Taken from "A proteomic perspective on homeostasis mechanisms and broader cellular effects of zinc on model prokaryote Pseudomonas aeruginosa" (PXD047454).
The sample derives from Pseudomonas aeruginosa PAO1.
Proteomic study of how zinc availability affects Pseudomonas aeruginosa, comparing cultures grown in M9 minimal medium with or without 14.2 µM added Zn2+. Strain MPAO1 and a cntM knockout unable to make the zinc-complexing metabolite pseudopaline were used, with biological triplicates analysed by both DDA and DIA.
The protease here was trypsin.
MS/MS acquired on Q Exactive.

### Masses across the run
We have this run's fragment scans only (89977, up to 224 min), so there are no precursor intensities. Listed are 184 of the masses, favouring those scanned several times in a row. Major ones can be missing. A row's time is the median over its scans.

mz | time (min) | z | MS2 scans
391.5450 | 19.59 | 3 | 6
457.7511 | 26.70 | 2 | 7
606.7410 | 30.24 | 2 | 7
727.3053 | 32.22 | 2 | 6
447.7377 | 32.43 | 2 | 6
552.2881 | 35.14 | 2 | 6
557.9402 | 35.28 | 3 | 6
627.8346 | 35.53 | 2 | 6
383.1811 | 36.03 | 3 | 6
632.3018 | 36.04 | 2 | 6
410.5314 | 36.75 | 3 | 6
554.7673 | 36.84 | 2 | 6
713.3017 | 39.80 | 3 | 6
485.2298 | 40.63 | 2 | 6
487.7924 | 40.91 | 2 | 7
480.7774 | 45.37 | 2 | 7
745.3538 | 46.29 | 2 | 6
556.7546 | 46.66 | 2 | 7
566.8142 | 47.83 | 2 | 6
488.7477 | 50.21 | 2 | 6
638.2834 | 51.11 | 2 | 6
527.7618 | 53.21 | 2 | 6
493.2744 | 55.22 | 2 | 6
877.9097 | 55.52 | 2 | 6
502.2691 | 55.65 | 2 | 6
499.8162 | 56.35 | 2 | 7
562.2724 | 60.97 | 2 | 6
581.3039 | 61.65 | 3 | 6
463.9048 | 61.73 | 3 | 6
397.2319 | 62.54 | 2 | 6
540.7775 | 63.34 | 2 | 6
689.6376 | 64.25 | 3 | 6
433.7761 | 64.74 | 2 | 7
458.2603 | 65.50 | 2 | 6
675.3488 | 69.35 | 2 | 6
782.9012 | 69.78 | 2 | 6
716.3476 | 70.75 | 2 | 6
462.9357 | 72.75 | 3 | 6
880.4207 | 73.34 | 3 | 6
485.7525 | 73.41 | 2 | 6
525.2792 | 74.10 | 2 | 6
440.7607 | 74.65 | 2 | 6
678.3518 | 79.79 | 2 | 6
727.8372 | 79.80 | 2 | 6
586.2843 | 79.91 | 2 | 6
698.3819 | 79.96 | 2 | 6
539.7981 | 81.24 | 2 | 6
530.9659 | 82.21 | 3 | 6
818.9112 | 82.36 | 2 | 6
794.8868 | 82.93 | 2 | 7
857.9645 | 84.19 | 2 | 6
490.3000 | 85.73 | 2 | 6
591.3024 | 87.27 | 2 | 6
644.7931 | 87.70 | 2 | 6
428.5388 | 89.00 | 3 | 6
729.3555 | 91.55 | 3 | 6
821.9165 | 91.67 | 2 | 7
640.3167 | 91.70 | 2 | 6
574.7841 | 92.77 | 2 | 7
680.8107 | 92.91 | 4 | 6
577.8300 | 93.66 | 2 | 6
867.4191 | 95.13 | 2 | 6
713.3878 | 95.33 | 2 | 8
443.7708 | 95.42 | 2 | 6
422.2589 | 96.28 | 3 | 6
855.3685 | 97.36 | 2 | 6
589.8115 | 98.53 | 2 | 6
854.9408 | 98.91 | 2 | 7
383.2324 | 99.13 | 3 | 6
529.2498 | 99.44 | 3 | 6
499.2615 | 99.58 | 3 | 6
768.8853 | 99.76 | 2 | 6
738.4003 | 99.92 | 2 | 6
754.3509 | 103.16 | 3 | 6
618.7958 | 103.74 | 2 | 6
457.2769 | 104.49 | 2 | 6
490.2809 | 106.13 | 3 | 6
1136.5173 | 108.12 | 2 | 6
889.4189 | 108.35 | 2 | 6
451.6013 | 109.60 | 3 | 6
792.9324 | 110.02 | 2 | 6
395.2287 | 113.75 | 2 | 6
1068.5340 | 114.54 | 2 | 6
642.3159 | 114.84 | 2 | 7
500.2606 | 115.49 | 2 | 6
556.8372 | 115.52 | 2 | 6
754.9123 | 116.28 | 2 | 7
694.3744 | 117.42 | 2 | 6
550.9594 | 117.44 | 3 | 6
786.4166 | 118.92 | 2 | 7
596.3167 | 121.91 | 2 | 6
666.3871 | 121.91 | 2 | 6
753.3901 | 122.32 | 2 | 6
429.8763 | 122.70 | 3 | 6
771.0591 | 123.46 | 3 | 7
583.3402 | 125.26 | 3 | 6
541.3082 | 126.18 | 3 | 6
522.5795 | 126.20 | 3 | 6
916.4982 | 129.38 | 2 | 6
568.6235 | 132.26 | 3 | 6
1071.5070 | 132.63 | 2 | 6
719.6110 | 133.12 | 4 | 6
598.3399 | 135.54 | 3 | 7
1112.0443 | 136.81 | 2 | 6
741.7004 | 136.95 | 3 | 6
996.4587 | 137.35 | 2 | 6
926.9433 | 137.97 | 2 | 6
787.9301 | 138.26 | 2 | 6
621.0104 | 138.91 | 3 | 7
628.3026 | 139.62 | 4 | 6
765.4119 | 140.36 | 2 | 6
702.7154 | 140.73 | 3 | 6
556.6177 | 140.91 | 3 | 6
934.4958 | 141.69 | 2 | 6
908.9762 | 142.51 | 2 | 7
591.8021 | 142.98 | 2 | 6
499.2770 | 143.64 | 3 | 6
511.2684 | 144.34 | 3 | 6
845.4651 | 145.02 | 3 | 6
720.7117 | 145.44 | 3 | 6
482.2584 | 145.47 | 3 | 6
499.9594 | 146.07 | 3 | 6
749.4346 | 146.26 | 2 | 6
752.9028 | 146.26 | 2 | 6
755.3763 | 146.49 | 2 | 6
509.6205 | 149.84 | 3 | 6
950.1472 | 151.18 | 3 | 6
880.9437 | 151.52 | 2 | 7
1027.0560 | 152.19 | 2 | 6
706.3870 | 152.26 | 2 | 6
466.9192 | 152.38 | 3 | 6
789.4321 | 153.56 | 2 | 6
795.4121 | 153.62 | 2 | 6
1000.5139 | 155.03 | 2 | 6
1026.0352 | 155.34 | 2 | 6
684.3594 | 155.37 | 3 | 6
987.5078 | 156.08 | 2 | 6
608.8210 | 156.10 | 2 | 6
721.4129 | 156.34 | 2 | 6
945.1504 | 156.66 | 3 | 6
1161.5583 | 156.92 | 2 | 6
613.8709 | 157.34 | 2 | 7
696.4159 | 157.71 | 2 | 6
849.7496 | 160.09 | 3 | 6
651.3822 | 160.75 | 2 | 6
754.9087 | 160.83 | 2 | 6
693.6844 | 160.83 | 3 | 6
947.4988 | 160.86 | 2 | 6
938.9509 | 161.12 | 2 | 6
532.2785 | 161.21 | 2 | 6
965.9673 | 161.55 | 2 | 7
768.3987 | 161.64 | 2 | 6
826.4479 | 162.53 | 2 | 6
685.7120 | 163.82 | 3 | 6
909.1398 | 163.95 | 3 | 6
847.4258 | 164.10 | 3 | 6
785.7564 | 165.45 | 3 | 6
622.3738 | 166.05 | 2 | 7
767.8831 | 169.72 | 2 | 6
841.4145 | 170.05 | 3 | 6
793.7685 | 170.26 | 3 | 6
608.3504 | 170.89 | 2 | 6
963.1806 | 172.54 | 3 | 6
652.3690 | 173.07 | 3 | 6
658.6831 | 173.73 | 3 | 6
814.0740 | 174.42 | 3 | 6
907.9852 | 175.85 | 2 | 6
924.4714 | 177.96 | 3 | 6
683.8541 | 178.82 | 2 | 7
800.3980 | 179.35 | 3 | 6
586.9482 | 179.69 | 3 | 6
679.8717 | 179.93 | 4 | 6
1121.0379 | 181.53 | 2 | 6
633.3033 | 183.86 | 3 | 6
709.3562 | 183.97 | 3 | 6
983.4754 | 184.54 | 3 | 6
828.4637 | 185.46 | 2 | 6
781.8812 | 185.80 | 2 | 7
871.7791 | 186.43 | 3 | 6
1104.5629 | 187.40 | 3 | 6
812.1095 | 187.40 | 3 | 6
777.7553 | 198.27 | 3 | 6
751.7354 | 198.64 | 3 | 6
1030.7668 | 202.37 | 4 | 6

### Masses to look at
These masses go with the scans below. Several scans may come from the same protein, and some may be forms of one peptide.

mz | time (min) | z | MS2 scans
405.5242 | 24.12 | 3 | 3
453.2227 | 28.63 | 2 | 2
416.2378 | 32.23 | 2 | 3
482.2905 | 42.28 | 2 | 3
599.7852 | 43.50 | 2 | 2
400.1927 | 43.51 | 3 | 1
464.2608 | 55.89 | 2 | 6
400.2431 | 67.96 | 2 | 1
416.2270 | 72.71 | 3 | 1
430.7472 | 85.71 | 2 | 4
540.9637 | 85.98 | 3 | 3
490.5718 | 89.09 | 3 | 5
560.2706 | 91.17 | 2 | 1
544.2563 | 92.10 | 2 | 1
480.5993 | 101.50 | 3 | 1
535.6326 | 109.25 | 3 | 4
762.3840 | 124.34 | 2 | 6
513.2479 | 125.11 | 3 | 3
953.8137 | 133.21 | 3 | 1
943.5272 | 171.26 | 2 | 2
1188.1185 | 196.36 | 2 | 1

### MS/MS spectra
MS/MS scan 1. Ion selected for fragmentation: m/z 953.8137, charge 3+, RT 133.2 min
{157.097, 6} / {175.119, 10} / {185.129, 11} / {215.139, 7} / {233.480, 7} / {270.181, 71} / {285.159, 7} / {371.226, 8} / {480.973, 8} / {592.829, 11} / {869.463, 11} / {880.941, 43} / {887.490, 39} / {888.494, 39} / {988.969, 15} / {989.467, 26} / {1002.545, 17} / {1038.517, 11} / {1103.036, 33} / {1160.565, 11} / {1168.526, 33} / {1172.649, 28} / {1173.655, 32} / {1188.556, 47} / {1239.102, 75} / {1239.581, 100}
Best candidate: GVIITGDQVTDASASFDENGRPQVNIR
Chance of being right: 90%
Other contenders: n/a
From: Protein translocase subunit SecD (secD, Q9HXI1)
Fragment annotation:
mz,ion
157.10,b2
175.12,y1
270.18,b3
880.94,y16²⁺
988.97,y18²⁺
989.47,y18²⁺+i
1038.52,y19²⁺
1188.56,y22²⁺
1239.10,y23²⁺

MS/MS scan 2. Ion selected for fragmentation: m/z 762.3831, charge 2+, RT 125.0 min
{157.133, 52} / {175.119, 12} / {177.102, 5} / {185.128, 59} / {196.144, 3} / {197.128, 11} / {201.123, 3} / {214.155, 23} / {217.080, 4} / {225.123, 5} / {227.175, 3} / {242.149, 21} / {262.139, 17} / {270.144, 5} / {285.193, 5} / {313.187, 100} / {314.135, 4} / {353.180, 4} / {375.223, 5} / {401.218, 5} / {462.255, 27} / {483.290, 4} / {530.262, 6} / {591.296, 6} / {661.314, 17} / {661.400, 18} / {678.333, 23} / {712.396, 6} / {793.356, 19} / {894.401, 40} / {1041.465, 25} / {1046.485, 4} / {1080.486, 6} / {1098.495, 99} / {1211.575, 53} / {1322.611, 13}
Best candidate: AIQLGFTDSESLDK
Chance of being right: 99%
Other contenders: n/a
From: Protein translocase subunit SecD (secD, Q9HXI1)
Fragment annotation:
mz,ion
157.13,a2
185.13,b2
201.12,int(SL)
214.16,int(IQ-CO)
217.08,int(TD)
242.15,int(IQ)
262.14,y2
285.19,a3
313.19,b3
375.22,y3
462.26,y4
483.29,b5
591.30,y5
678.33,y6
793.36,y7
894.40,y8
1041.47,y9
1080.49,y10-H2O
1098.50,y10
1211.58,y11
1322.61,y12-NH3

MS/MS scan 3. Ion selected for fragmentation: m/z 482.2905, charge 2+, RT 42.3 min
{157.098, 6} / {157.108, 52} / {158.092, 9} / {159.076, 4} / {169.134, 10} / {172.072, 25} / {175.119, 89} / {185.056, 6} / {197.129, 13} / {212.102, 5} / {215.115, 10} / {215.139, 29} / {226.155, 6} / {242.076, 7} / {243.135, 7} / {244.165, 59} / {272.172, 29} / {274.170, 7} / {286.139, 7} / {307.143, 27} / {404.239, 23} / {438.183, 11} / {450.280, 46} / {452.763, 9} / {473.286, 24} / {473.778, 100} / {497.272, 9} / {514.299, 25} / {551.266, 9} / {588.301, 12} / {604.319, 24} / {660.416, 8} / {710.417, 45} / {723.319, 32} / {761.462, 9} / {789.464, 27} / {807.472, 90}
Best candidate: RPPVPLER
Chance of being right: 99%
Other contenders: n/a
From: Protein translocase subunit SecD (secD, Q9HXI1)
Fragment annotation:
mz,ion
157.11,y1-H2O
158.09,y1-NH3
169.13,int(PV-CO)
175.12,y1
197.13,int(PV)
215.14,int(LE-CO)
243.14,int(LE)
274.17,b5²⁺
404.24,y7²⁺
450.28,b4
473.29,prec-H2O²⁺
473.78,prec-NH3²⁺
497.27,y4-NH3
514.30,y4
660.42,b6
710.42,y6
761.46,a7
789.46,b7
807.47,y7
Probable second peptide in the scan: GGGAGDLMC(cam)K, 2+, precursor 483.21. Ions: b3 172.07, y2 307.14, y3 438.18, y4 551.27, y6 723.32

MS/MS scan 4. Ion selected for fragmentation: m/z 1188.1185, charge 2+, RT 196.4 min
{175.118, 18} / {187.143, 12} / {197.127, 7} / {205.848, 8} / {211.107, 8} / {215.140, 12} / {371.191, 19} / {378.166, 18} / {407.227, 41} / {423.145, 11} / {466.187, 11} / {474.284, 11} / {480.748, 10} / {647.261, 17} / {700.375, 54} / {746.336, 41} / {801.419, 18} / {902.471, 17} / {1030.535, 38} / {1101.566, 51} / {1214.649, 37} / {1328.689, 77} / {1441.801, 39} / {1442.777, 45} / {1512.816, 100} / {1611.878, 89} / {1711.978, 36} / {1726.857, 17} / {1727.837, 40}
Best candidate: TLGDDYVVALNLAQTTPEWLR
Chance of being right: 99%
Other contenders: n/a
From: Protein translocase subunit SecD (secD, Q9HXI1)
Fragment annotation:
mz,ion
175.12,y1
187.14,a2
197.13,b2-H2O
215.14,b2
378.17,int(DYV)
474.28,y3
647.26,b6-H2O
700.38,y5
746.34,b7-H2O
801.42,y6
902.47,y7
1030.54,y8
1101.57,y9
1214.65,y10
1328.69,y11
1512.82,y13
1611.88,y14

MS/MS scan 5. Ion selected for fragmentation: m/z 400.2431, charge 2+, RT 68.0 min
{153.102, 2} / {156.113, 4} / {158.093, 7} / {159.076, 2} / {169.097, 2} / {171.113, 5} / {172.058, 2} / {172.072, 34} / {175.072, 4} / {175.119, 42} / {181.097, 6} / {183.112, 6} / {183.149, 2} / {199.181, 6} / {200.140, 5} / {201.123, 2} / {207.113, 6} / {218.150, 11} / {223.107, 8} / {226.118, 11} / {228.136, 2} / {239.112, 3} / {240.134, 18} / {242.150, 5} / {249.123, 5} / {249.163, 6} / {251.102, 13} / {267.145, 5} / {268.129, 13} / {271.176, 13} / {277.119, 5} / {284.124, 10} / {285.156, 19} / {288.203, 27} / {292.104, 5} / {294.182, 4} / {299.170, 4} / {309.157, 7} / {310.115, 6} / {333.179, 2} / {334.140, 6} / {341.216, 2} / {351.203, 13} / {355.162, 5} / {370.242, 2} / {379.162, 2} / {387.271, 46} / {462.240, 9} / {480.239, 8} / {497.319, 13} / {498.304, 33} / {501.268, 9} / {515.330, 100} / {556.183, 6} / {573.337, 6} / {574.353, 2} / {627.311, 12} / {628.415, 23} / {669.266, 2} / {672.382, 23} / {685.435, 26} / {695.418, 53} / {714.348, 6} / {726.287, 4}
Best candidate: NGLQVLR
Chance of being right: 99%
Other contenders: n/a
From: Protein translocase subunit SecD (secD, Q9HXI1)
Fragment annotation:
mz,ion
158.09,y1-NH3
171.11,int(GL)
172.07,b2
175.12,y1
200.14,int(QV-CO)
228.14,int(QV)
242.15,int(LQ)
267.15,b3-H2O
268.13,b3-NH3
271.18,y2-NH3
285.16,b3
288.20,y2
299.17,int(GLQ)
341.22,int(LQV)
370.24,y3-NH3
387.27,y3
497.32,y4-H2O
498.30,y4-NH3
515.33,y4
628.42,y5
685.44,y6

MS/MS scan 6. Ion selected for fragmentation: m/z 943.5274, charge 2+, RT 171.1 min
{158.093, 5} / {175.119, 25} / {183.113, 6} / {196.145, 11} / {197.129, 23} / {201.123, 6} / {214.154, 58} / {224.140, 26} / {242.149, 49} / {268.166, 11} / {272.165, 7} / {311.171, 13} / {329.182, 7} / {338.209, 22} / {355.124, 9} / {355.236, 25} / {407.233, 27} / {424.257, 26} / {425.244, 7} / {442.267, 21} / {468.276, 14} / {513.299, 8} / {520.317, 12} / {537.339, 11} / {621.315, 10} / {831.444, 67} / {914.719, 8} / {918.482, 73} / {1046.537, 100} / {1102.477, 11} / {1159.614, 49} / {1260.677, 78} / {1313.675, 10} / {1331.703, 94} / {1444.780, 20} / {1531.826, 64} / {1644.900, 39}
Best candidate: QIISLATIQSPLGNQFR
Chance of being right: 99%
Other contenders: n/a
From: Protein translocase subunit SecD (secD, Q9HXI1)
Fragment annotation:
mz,ion
158.09,y1-NH3
175.12,y1
183.11,int(IS-H2O)
201.12,int(IS)
214.15,a2
224.14,b2-H2O
242.15,b2
268.17,int(PLG)
311.17,int(IQS-H2O)
329.18,int(IQS)
338.21,b3-NH3
355.24,b3
424.26,b4-H2O
425.24,b4-NH3
442.27,b4
537.34,b5-H2O
621.32,y5
831.44,y7
918.48,y8
1046.54,y9
1159.61,y10
1260.68,y11
1313.68,y12-H2O
1331.70,y12
1444.78,y13
1531.83,y14
1644.90,y15

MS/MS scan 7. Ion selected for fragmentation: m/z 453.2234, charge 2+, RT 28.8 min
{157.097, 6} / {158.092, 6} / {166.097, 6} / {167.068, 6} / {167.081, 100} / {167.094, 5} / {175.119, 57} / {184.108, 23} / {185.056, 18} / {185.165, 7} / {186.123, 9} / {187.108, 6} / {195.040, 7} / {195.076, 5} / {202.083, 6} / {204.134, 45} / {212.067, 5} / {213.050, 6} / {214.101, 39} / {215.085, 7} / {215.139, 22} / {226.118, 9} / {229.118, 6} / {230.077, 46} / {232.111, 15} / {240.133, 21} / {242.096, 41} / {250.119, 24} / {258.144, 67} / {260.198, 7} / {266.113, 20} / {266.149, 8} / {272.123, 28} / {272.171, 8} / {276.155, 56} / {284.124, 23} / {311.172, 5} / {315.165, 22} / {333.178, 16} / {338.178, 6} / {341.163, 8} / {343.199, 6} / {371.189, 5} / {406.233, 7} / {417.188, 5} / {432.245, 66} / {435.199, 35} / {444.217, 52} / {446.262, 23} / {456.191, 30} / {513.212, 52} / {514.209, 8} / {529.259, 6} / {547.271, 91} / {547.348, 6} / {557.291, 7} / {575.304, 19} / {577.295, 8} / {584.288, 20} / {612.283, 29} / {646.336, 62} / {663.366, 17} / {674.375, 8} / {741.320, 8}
Best candidate: QMVDGVEK
Chance of being right: 90%
Other contenders: n/a
From: Protein translocase subunit SecD (secD, Q9HXI1)
Fragment annotation:
mz,ion
157.10,int(GV)
229.12,int(VE)
232.11,a2
242.10,b2-H2O
258.14,y2-H2O
272.12,int(VDG)
276.16,y2
315.17,y6-NH3²⁺
341.16,b3-H2O
432.25,y4
444.22,prec-H2O²⁺
456.19,b4-H2O
513.21,b5-H2O
529.26,y5-H2O
547.27,y5
612.28,b6-H2O
646.34,y6
741.32,b7-H2O
Probable second peptide in the scan: DNVEIEGK, 2+, precursor 452.22. Ions: y2 204.13, b2 230.08, y3 333.18, y4 446.26, y5 575.30, y6 674.38

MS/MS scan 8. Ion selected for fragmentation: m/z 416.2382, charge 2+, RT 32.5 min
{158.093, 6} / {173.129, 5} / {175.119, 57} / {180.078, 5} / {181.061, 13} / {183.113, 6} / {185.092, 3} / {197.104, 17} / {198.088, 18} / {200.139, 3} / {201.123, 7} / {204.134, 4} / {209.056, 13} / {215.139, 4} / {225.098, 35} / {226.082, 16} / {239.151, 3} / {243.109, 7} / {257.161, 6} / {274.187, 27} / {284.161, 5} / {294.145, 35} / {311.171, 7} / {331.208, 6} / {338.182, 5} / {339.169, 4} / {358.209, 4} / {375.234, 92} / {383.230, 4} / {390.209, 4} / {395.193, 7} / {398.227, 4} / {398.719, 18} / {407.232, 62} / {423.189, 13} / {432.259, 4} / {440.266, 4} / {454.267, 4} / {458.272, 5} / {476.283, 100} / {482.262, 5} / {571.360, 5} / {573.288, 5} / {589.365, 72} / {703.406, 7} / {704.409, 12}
Best candidate: QNLTTVR
Chance of being right: 99%
Other contenders: n/a
From: Protein translocase subunit SecD (secD, Q9HXI1)
Fragment annotation:
mz,ion
158.09,y1-NH3
173.13,int(TV-CO)
175.12,y1
183.11,int(TV-H2O)
201.12,int(TV)
215.14,int(LT)
225.10,b2-H2O
226.08,b2-NH3
243.11,b2
257.16,y2-NH3
274.19,y2
338.18,b3-H2O
339.17,b3-NH3
358.21,y3-NH3
375.23,y3
407.23,prec-H2O²⁺
458.27,y4-H2O
476.28,y4
571.36,y5-H2O
589.37,y5
703.41,y6

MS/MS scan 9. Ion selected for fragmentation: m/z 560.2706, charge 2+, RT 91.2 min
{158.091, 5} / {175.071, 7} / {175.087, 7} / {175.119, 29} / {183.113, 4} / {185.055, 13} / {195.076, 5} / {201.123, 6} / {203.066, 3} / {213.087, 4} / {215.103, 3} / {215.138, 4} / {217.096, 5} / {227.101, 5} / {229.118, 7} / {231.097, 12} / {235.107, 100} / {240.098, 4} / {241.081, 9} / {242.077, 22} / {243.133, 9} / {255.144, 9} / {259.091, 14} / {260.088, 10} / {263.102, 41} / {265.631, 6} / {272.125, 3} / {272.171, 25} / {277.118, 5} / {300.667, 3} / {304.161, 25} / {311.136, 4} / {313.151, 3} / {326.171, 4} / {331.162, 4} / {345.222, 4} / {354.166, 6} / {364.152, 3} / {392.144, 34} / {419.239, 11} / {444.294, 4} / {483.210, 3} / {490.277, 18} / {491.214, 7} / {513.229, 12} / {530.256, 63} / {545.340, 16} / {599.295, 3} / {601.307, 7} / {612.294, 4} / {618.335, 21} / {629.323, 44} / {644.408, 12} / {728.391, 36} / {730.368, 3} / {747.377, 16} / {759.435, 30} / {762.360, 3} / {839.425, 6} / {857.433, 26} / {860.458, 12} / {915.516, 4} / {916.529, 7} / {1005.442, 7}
Best candidate: DFEVVPEER
Chance of being right: 99%
Other contenders: n/a
From: Protein translocase subunit SecD (secD, Q9HXI1)
Fragment annotation:
mz,ion
158.09,y1-NH3
175.12,y1
201.12,int(EV-CO)
227.10,int(PE)
229.12,int(EV)
231.10,int(EE-CO)
235.11,a2
241.08,int(EE-H2O)
259.09,int(EE)
263.10,b2
265.63,y4²⁺
277.12,int(FE)
304.16,y2
326.17,int(VPE)
364.15,a3
392.14,b3
491.21,b4
513.23,y4-NH3
530.26,y4
612.29,y5-NH3
629.32,y5
728.39,y6
839.43,y7-H2O
857.43,y7
Probable second peptide in the scan: DSGVDVTVGLR, 2+, precursor 559.30. Ions: b2 203.07, b3 260.09, y3 345.22, y4 444.29, y5 545.34, y6 644.41, y7 759.44

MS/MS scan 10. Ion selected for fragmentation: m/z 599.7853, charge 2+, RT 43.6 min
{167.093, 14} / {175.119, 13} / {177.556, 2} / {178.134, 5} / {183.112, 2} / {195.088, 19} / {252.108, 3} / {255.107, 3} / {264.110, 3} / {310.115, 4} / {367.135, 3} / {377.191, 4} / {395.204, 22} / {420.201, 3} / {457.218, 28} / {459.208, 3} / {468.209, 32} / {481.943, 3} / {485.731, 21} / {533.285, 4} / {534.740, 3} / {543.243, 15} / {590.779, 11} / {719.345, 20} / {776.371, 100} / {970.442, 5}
Best candidate: LDGHGGELMNR
Chance of being right: 99%
Other contenders: n/a
From: Protein translocase subunit SecD (secD, Q9HXI1)
Fragment annotation:
mz,ion
167.09,int(GH-CO)
175.12,y1
195.09,int(GH)
252.11,int(GHG)
310.12,int(DGH)
367.14,int(DGHG)
420.20,y3
457.22,y8²⁺
485.73,y9²⁺
533.29,y4
543.24,y10²⁺
590.78,prec-H2O²⁺
719.35,y6
776.37,y7
970.44,y9

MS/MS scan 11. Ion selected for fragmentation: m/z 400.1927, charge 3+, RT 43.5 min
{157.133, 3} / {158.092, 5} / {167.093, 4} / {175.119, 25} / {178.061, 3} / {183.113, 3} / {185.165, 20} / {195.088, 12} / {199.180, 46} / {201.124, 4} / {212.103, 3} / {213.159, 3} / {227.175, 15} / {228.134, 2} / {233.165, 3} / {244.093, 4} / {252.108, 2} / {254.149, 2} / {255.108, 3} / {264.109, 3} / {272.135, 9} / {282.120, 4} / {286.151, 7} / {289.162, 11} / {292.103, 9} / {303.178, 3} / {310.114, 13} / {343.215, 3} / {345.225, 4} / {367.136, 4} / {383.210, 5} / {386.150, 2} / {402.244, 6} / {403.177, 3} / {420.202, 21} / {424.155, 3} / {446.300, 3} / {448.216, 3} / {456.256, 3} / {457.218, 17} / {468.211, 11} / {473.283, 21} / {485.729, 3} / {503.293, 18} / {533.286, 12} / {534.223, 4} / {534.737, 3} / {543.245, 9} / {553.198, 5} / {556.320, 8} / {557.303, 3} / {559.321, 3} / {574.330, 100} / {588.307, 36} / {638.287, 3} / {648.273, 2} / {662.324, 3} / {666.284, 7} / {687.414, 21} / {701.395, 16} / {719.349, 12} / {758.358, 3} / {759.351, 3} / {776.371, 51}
The same neutral mass as scan 10, at another charge and at about the same time. The peaks in common include scan 10's y1, y3, y4, y6, y7, y8²⁺, y9²⁺ and y10²⁺.
Best candidate: LDGHGGELMNR
Chance of being right: 99%
Other contenders: n/a
From: Protein translocase subunit SecD (secD, Q9HXI1)
Fragment annotation:
mz,ion
158.09,y1-NH3
175.12,y1
201.12,a2
212.10,b4²⁺
244.09,int(GGE)
252.11,int(GHG)
272.14,y2-NH3
289.16,y2
310.11,int(DGH)
367.14,int(DGHG)
403.18,y3-NH3
420.20,y3
448.22,y8-H2O²⁺
457.22,y8²⁺
485.73,y9²⁺
533.29,y4
543.25,y10²⁺
638.29,a7
648.27,b7-H2O
662.32,y5
666.28,b7
719.35,y6
758.36,y7-H2O
759.35,y7-NH3
776.37,y7
Probable second peptide in the scan: VLDQGLR, 2+, precursor 400.73. Ions: b2 213.16, y3 345.23, y4 473.28, y5 588.31, y6 701.40

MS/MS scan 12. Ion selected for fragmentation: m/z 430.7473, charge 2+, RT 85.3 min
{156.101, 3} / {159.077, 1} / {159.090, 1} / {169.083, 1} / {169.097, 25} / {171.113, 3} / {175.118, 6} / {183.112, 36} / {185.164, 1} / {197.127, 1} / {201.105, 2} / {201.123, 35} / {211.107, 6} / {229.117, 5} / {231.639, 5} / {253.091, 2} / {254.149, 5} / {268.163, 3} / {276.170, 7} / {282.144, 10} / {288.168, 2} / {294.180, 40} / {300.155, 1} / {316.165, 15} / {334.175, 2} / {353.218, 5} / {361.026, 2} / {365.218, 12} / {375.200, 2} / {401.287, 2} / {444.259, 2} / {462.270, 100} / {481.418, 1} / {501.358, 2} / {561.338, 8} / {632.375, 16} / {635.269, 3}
Best candidate: EVAVPAFK
Chance of being right: 99%
Other contenders: n/a
From: Protein translocase subunit SecD (secD, Q9HXI1)
Fragment annotation:
mz,ion
169.10,int(PA)
171.11,int(VA)
197.13,int(VP)
201.12,a2
211.11,b2-H2O
229.12,b2
231.64,y4²⁺
268.16,int(AVP)
276.17,y2-H2O
282.14,b3-H2O
294.18,y2
300.16,b3
316.17,int(PAF)
365.22,y3
444.26,y4-H2O
462.27,y4
561.34,y5
632.38,y6

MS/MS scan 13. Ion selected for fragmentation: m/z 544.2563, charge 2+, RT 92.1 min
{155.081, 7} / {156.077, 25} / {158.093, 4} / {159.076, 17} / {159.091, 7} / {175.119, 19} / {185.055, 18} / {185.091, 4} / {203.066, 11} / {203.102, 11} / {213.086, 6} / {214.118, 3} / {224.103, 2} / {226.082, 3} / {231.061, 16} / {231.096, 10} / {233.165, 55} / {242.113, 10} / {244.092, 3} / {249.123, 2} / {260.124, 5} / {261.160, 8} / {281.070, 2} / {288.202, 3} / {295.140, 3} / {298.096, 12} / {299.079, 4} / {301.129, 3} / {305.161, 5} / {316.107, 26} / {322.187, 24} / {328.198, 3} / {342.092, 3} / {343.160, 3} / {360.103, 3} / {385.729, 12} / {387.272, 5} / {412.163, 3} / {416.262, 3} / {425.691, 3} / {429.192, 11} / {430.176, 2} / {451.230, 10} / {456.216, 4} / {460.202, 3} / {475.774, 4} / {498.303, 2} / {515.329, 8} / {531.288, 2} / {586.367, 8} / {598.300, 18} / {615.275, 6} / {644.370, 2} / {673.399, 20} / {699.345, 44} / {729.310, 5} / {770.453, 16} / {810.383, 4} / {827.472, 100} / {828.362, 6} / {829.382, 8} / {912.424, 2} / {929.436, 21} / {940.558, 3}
Best candidate: SATETFEFR
Chance of being right: 99%
Other contenders: n/a
From: Protein translocase subunit SecD (secD, Q9HXI1)
Fragment annotation:
mz,ion
158.09,y1-NH3
159.08,b2
175.12,y1
242.11,b3-H2O
260.12,b3
305.16,y2-NH3
322.19,y2
451.23,y3
456.22,y7-H2O²⁺
598.30,y4
699.35,y5
810.38,y6-H2O
929.44,y7
Probable second peptide in the scan: FIGPSAQVIR, 2+, precursor 544.32. Ions: b2 261.16, y2 288.20, y3 387.27, y4 515.33, y5 586.37, y6 673.40, y7 770.45, y8 827.47, y9 940.56

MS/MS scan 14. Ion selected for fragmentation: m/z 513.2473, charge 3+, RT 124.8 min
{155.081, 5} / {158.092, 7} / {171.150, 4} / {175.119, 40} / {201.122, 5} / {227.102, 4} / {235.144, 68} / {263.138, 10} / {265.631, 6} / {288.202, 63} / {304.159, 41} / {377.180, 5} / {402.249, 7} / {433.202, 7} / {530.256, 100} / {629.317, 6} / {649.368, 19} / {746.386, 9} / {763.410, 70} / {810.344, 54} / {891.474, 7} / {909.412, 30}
Compared with scan 9, this peptide measures about 418.19 Da heavier. Shared peaks include scan 9's y1, y2, y4, y4²⁺ and y5. Shifted by that mass: that scan's b3 to 810.34 (b6 here), b4 to 909.41 (b7 here).
Best candidate: DFRDFEVVPEER
Chance of being right: 99%
Other contenders: n/a
From: Protein translocase subunit SecD (secD, Q9HXI1)
Fragment annotation:
mz,ion
158.09,y1-NH3
175.12,y1
227.10,int(PE)
265.63,y4²⁺
304.16,y2
433.20,y3
530.26,y4
629.32,y5
810.34,b6
909.41,b7

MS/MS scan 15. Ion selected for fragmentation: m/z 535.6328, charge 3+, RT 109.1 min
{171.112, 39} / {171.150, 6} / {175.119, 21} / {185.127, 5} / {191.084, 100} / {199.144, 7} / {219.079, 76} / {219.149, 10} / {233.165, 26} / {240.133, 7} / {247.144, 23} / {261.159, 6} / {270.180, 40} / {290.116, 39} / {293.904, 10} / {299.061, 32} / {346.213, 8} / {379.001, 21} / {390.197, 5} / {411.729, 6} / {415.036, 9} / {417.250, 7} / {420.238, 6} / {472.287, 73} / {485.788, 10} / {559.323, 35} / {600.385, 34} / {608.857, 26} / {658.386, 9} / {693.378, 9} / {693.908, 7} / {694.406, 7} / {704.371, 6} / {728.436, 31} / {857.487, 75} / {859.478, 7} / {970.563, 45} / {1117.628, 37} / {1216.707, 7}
Best candidate: SMAVVFIEQKPVTR
Chance of being right: 99%
Other contenders: n/a
From: Protein translocase subunit SecD (secD, Q9HXI1)
Fragment annotation:
mz,ion
171.11,int(AV)
171.15,int(VV-CO)
175.12,y1
191.08,a2
199.14,int(VV)
219.08,b2
219.15,int(VF-CO)
233.17,int(FI-CO)
247.14,int(VF)
261.16,int(FI)
270.18,int(AVV)
290.12,b3
346.21,int(VVF)
417.25,int(AVVF)
420.24,y7-H2O²⁺
472.29,y4
485.79,y8²⁺
559.32,y9²⁺
600.39,y5
608.86,y10²⁺
658.39,y11²⁺
693.91,y12²⁺
694.41,y12²⁺+i
728.44,y6
857.49,y7
970.56,y8
1117.63,y9
1216.71,y10

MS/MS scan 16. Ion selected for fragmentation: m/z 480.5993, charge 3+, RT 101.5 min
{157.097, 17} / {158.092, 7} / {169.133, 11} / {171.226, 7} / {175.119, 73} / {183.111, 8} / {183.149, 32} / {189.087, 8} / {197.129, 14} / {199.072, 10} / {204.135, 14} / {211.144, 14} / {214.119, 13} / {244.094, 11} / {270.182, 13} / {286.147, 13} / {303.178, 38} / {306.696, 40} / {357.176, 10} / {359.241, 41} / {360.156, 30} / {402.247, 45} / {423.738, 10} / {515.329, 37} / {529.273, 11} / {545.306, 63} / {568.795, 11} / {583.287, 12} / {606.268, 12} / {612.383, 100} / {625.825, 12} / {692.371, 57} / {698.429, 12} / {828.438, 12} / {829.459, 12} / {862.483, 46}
Best candidate: VNELGVSEPLVQR
Chance of being right: 99%
Other contenders: n/a
From: Protein translocase subunit SecD (secD, Q9HXI1)
Fragment annotation:
mz,ion
158.09,y1-NH3
175.12,y1
183.15,int(PL-CO)
211.14,int(PL)
214.12,b2
244.09,int(NE)
286.15,y2-NH3
303.18,y2
306.70,y5²⁺
357.18,int(NEL)
402.25,y3
515.33,y4
612.38,y5
Probable second peptide in the scan: VGLFGGAGVGK, 2+, precursor 481.28. Ions: b2 157.10, y2 204.14, b3 270.18, y7 545.31, y8 692.37, y10 862.48

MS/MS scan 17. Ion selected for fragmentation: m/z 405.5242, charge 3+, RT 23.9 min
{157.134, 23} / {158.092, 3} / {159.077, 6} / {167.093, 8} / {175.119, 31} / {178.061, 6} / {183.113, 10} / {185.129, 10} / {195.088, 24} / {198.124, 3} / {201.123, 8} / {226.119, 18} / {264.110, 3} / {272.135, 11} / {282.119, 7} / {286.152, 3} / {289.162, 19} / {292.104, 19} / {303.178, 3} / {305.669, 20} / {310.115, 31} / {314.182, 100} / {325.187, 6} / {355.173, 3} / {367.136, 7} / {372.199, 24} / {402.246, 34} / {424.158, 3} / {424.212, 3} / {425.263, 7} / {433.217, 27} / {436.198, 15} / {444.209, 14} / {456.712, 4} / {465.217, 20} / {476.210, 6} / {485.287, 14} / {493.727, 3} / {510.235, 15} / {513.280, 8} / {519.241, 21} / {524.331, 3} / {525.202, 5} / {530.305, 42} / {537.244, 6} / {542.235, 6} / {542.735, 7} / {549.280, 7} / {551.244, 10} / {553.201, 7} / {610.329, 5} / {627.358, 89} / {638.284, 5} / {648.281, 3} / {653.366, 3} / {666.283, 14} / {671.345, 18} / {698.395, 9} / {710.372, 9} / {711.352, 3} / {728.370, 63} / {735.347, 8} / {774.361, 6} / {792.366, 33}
Compared with scan 11, this peptide measures about 15.99 Da heavier. Recurring here: that scan's b7, y1 and y2. Shifted by that mass, divided by the ion's charge: that scan's y3 to 436.20, y4 to 549.28, y6 to 735.35, y7 to 792.37, y8²⁺ to 465.22.
Best candidate: LDGHGGELM(ox)NR
Chance of being right: 99%
Other contenders: n/a
From: Protein translocase subunit SecD (secD, Q9HXI1)
Fragment annotation:
mz,ion
158.09,y1-NH3
175.12,y1
201.12,a2
272.14,y2-NH3
289.16,y2
310.12,int(DGH)
367.14,int(DGHG)
372.20,y3-CH4SO
433.22,y8-CH4SO²⁺
436.20,y3
465.22,y8²⁺
485.29,y4-CH4SO
493.73,y9²⁺
519.24,y10-CH4SO²⁺
537.24,b6
542.24,y10-H2O²⁺
542.74,y10-H2O²⁺+i
549.28,y4
551.24,y10²⁺
648.28,b7-H2O
666.28,b7
671.35,y6-CH4SO
728.37,y7-CH4SO
735.35,y6
774.36,y7-H2O
792.37,y7
Probable second peptide in the scan: IAPQVQR, 2+, precursor 406.24. Ions: b2 185.13, y2 303.18, y3 402.25, y4 530.31, y5 627.36, y6 698.40

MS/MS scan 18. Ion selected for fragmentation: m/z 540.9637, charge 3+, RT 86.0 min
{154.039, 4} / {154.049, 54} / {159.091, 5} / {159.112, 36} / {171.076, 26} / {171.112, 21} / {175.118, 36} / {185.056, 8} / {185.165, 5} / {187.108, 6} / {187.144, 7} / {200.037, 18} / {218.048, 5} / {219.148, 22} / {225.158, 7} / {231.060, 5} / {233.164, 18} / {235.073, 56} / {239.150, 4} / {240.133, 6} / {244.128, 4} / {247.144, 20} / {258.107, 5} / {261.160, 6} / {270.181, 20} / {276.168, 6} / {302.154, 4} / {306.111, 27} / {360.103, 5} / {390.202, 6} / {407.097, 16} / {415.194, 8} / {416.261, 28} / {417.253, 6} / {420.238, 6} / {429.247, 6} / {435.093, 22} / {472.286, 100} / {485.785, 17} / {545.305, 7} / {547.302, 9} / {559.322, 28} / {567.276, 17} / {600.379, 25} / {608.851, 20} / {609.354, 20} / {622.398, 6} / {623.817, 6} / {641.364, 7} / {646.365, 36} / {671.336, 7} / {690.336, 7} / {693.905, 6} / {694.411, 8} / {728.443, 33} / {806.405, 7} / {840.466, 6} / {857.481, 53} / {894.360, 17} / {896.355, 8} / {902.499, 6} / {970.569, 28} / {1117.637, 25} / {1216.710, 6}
Against scan 15, the neutral mass is about 15.99 Da heavier. The peaks in common include scan 15's y7, y8, y8²⁺, y9, y9²⁺, y10, y10²⁺ and y12²⁺. Moved by the same mass: scan 15's b2 to 235.07, b3 to 306.11.
Best candidate: SM(ox)AVVFIEQKPVTR
Chance of being right: 99%
Other contenders: n/a
From: Protein translocase subunit SecD (secD, Q9HXI1)
Fragment annotation:
mz,ion
171.08,b2-CH4SO
171.11,int(AV)
175.12,y1
219.15,int(VF-CO)
233.16,int(FI-CO)
235.07,b2
247.14,int(VF)
258.11,int(EQ)
261.16,int(FI)
270.18,int(AVV)
276.17,y2
306.11,b3
390.20,int(FIE)
420.24,y7-H2O²⁺
429.25,y7²⁺
472.29,y4
485.79,y8²⁺
559.32,y9²⁺
600.38,y5
608.85,y10²⁺
609.35,y10²⁺+i
623.82,b11²⁺
693.91,y12²⁺
694.41,y12²⁺+i
728.44,y6
840.47,y7-NH3
857.48,y7
970.57,y8
1117.64,y9
1216.71,y10
Probable second peptide in the scan: REELLTSEDELQR, 3+, precursor 539.94. Ions: b3 415.19, y3 416.26, y4 545.31, b5 641.36

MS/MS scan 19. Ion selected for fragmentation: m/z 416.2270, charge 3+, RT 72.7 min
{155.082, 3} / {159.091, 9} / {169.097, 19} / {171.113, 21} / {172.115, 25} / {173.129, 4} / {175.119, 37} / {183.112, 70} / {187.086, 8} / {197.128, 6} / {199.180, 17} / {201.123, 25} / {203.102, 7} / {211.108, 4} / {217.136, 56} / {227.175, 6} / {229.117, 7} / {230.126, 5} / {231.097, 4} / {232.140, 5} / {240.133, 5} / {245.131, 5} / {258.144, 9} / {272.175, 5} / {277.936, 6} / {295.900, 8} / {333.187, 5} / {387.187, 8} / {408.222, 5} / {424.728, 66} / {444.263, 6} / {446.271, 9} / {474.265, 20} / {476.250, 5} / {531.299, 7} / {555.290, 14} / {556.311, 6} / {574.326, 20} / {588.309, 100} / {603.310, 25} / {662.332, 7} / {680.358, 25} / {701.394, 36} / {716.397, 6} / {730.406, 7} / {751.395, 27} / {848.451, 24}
Compared with scan 12, the neutral mass is about 386.18 Da heavier. Shared peaks include scan 12's b2. Moved by the same mass, divided by the ion's charge: scan 12's y2 to 680.36 (y5 here), y3 to 751.40 (y6 here), y4 to 848.45 (y7 here), y4²⁺ to 424.73 (y7²⁺ here).
Best candidate: EVAVPAFKEEK
Chance of being right: 99%
Other contenders: n/a
From: Protein translocase subunit SecD (secD, Q9HXI1)
Fragment annotation:
mz,ion
201.12,a2
203.10,y3²⁺
211.11,b2-H2O
229.12,b2
258.14,y2-H2O
387.19,y3-H2O
424.73,y7²⁺
474.27,y8²⁺
476.25,int(AFKE)
680.36,y5
751.40,y6
848.45,y7

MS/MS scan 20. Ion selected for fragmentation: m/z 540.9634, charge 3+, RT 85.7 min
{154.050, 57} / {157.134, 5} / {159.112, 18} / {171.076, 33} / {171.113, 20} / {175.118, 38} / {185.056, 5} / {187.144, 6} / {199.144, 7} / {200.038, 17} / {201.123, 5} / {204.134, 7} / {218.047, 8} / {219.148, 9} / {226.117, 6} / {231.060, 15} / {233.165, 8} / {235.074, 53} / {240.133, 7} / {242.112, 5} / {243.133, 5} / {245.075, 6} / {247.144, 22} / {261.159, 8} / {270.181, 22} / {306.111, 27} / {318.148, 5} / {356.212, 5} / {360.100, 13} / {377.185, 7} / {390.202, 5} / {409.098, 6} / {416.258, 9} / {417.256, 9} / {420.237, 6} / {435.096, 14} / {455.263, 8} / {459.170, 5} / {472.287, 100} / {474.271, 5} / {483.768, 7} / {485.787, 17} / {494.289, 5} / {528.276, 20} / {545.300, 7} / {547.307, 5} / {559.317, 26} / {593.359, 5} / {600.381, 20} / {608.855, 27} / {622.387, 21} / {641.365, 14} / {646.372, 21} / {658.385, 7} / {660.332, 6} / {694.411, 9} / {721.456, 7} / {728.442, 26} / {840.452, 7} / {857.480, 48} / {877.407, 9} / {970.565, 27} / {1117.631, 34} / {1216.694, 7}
The same precursor as scan 18 and at about the same time. The peaks in common include that scan's y6, y7, y8, y8²⁺, y9, y9²⁺, y10 and y10²⁺.
Best candidate: SM(ox)AVVFIEQKPVTR
Chance of being right: 99%
Other contenders: n/a
From: Protein translocase subunit SecD (secD, Q9HXI1)
Fragment annotation:
mz,ion
171.08,b2-CH4SO
171.11,int(AV)
175.12,y1
199.14,int(VV)
201.12,int(VT)
219.15,int(VF-CO)
233.17,int(FI-CO)
235.07,b2
242.11,b3-CH4SO
243.13,int(IE)
247.14,int(VF)
261.16,int(FI)
270.18,int(AVV)
306.11,b3
318.15,int(M(ox)AV)
356.21,y6-NH3²⁺
390.20,int(FIE)
420.24,y7-H2O²⁺
455.26,y4-NH3
472.29,y4
485.79,y8²⁺
559.32,y9²⁺
600.38,y5
608.86,y10²⁺
658.39,y11²⁺
728.44,y6
840.45,y7-NH3
857.48,y7
970.57,y8
1117.63,y9
1216.69,y10
Probable second peptide in the scan: REELLTSEDELQR, 3+, precursor 539.94. Ions: y3 416.26, b4 528.28, y4 545.30, y5 660.33

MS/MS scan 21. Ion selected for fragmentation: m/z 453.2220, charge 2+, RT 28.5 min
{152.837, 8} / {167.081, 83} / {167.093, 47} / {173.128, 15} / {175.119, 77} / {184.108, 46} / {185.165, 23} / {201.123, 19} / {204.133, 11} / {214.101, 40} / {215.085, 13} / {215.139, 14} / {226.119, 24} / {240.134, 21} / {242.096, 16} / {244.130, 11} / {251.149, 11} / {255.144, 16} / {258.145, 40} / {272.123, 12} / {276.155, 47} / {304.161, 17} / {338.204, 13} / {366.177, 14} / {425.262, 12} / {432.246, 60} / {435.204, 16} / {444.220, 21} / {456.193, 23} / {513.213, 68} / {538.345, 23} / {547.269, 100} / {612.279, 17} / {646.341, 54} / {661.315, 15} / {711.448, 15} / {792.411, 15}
The same precursor as scan 7 and at about the same time. The peaks in common include scan 7's y2, y4, y5 and y6.
Best candidate: QMVDGVEK
Chance of being right: 90%
Other contenders: n/a
From: Protein translocase subunit SecD (secD, Q9HXI1)
Fragment annotation:
mz,ion
242.10,b2-H2O
258.15,y2-H2O
272.12,int(VDG)
276.16,y2
432.25,y4
444.22,prec-H2O²⁺
456.19,b4-H2O
513.21,b5-H2O
547.27,y5
612.28,b6-H2O
646.34,y6

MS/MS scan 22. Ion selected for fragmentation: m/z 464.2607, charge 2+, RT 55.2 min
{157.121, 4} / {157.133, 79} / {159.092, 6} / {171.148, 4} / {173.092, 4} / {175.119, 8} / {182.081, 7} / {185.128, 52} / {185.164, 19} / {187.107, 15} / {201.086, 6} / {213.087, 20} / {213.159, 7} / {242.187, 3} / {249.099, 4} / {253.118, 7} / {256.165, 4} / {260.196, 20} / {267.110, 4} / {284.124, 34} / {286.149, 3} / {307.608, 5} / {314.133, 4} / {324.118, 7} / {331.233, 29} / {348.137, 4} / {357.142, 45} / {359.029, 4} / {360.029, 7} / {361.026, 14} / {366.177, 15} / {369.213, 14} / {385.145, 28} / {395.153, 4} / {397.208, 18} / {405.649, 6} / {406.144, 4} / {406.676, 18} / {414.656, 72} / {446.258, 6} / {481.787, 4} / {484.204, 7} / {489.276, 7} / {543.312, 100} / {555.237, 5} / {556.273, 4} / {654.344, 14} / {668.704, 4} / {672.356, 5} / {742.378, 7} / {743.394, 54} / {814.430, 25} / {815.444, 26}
Best candidate: LAAEPDALK
Chance of being right: 99%
Other contenders: n/a
From: Protein translocase subunit SecD (secD, Q9HXI1)
Fragment annotation:
mz,ion
157.13,a2
173.09,int(AE-CO)
185.13,b2
201.09,int(AE)
213.09,int(PD)
242.19,y2-H2O
256.17,b3
260.20,y2
284.12,int(PDA)
331.23,y3
397.21,int(PDAL)
446.26,y4
543.31,y5
654.34,y6-H2O
672.36,y6
743.39,y7
814.43,y8

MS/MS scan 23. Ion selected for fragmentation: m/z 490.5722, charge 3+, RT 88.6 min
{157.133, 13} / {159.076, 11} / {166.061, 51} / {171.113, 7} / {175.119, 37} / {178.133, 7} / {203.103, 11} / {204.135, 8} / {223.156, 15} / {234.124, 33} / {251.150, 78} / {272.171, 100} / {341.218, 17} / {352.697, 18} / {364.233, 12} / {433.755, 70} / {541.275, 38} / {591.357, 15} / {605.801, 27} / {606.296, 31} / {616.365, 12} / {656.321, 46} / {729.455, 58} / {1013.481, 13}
Best candidate: SATETFEFREPR
Chance of being right: 99%
Other contenders: n/a
From: Protein translocase subunit SecD (secD, Q9HXI1)
Fragment annotation:
mz,ion
159.08,b2
175.12,y1
272.17,y2
352.70,y5²⁺
541.28,y8²⁺
605.80,y9²⁺
656.32,y10²⁺

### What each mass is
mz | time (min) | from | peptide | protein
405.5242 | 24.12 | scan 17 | LDGHGGELM(ox)NR | secD
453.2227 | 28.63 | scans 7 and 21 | QMVDGVEK | secD
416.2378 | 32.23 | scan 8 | QNLTTVR | secD
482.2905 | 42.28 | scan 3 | RPPVPLER | secD
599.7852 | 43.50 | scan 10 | LDGHGGELMNR | secD
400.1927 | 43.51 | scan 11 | LDGHGGELMNR | secD
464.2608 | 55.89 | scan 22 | LAAEPDALK | secD
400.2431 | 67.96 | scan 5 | NGLQVLR | secD
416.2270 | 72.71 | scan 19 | EVAVPAFKEEK | secD
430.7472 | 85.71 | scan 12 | EVAVPAFK | secD
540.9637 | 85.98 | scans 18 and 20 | SM(ox)AVVFIEQKPVTR | secD
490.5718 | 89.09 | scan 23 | SATETFEFREPR | secD
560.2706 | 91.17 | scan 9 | DFEVVPEER | secD
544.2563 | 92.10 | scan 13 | SATETFEFR | secD
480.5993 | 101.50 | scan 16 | VNELGVSEPLVQR | secD
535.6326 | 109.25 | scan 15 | SMAVVFIEQKPVTR | secD
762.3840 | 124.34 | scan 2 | AIQLGFTDSESLDK | secD
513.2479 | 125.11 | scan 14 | DFRDFEVVPEER | secD
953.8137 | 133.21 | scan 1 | GVIITGDQVTDASASFDENGRPQVNIR | secD
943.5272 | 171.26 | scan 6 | QIISLATIQSPLGNQFR | secD
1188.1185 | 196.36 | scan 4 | TLGDDYVVALNLAQTTPEWLR | secD

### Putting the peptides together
- Scans 1, 2, 3, 4, 5, 6, 7, 8, 9, 10, 11, 12, 13, 14, 15, 16, 17, 18, 19, 20, 21, 22 and 23: 18 peptides of Protein translocase subunit SecD (secD, Q9HXI1). These scans cover residues 95-115, 175-188, 196-214, 232-238, 241-253, 286-352, 361-374 and 378-413 of its 620 residues.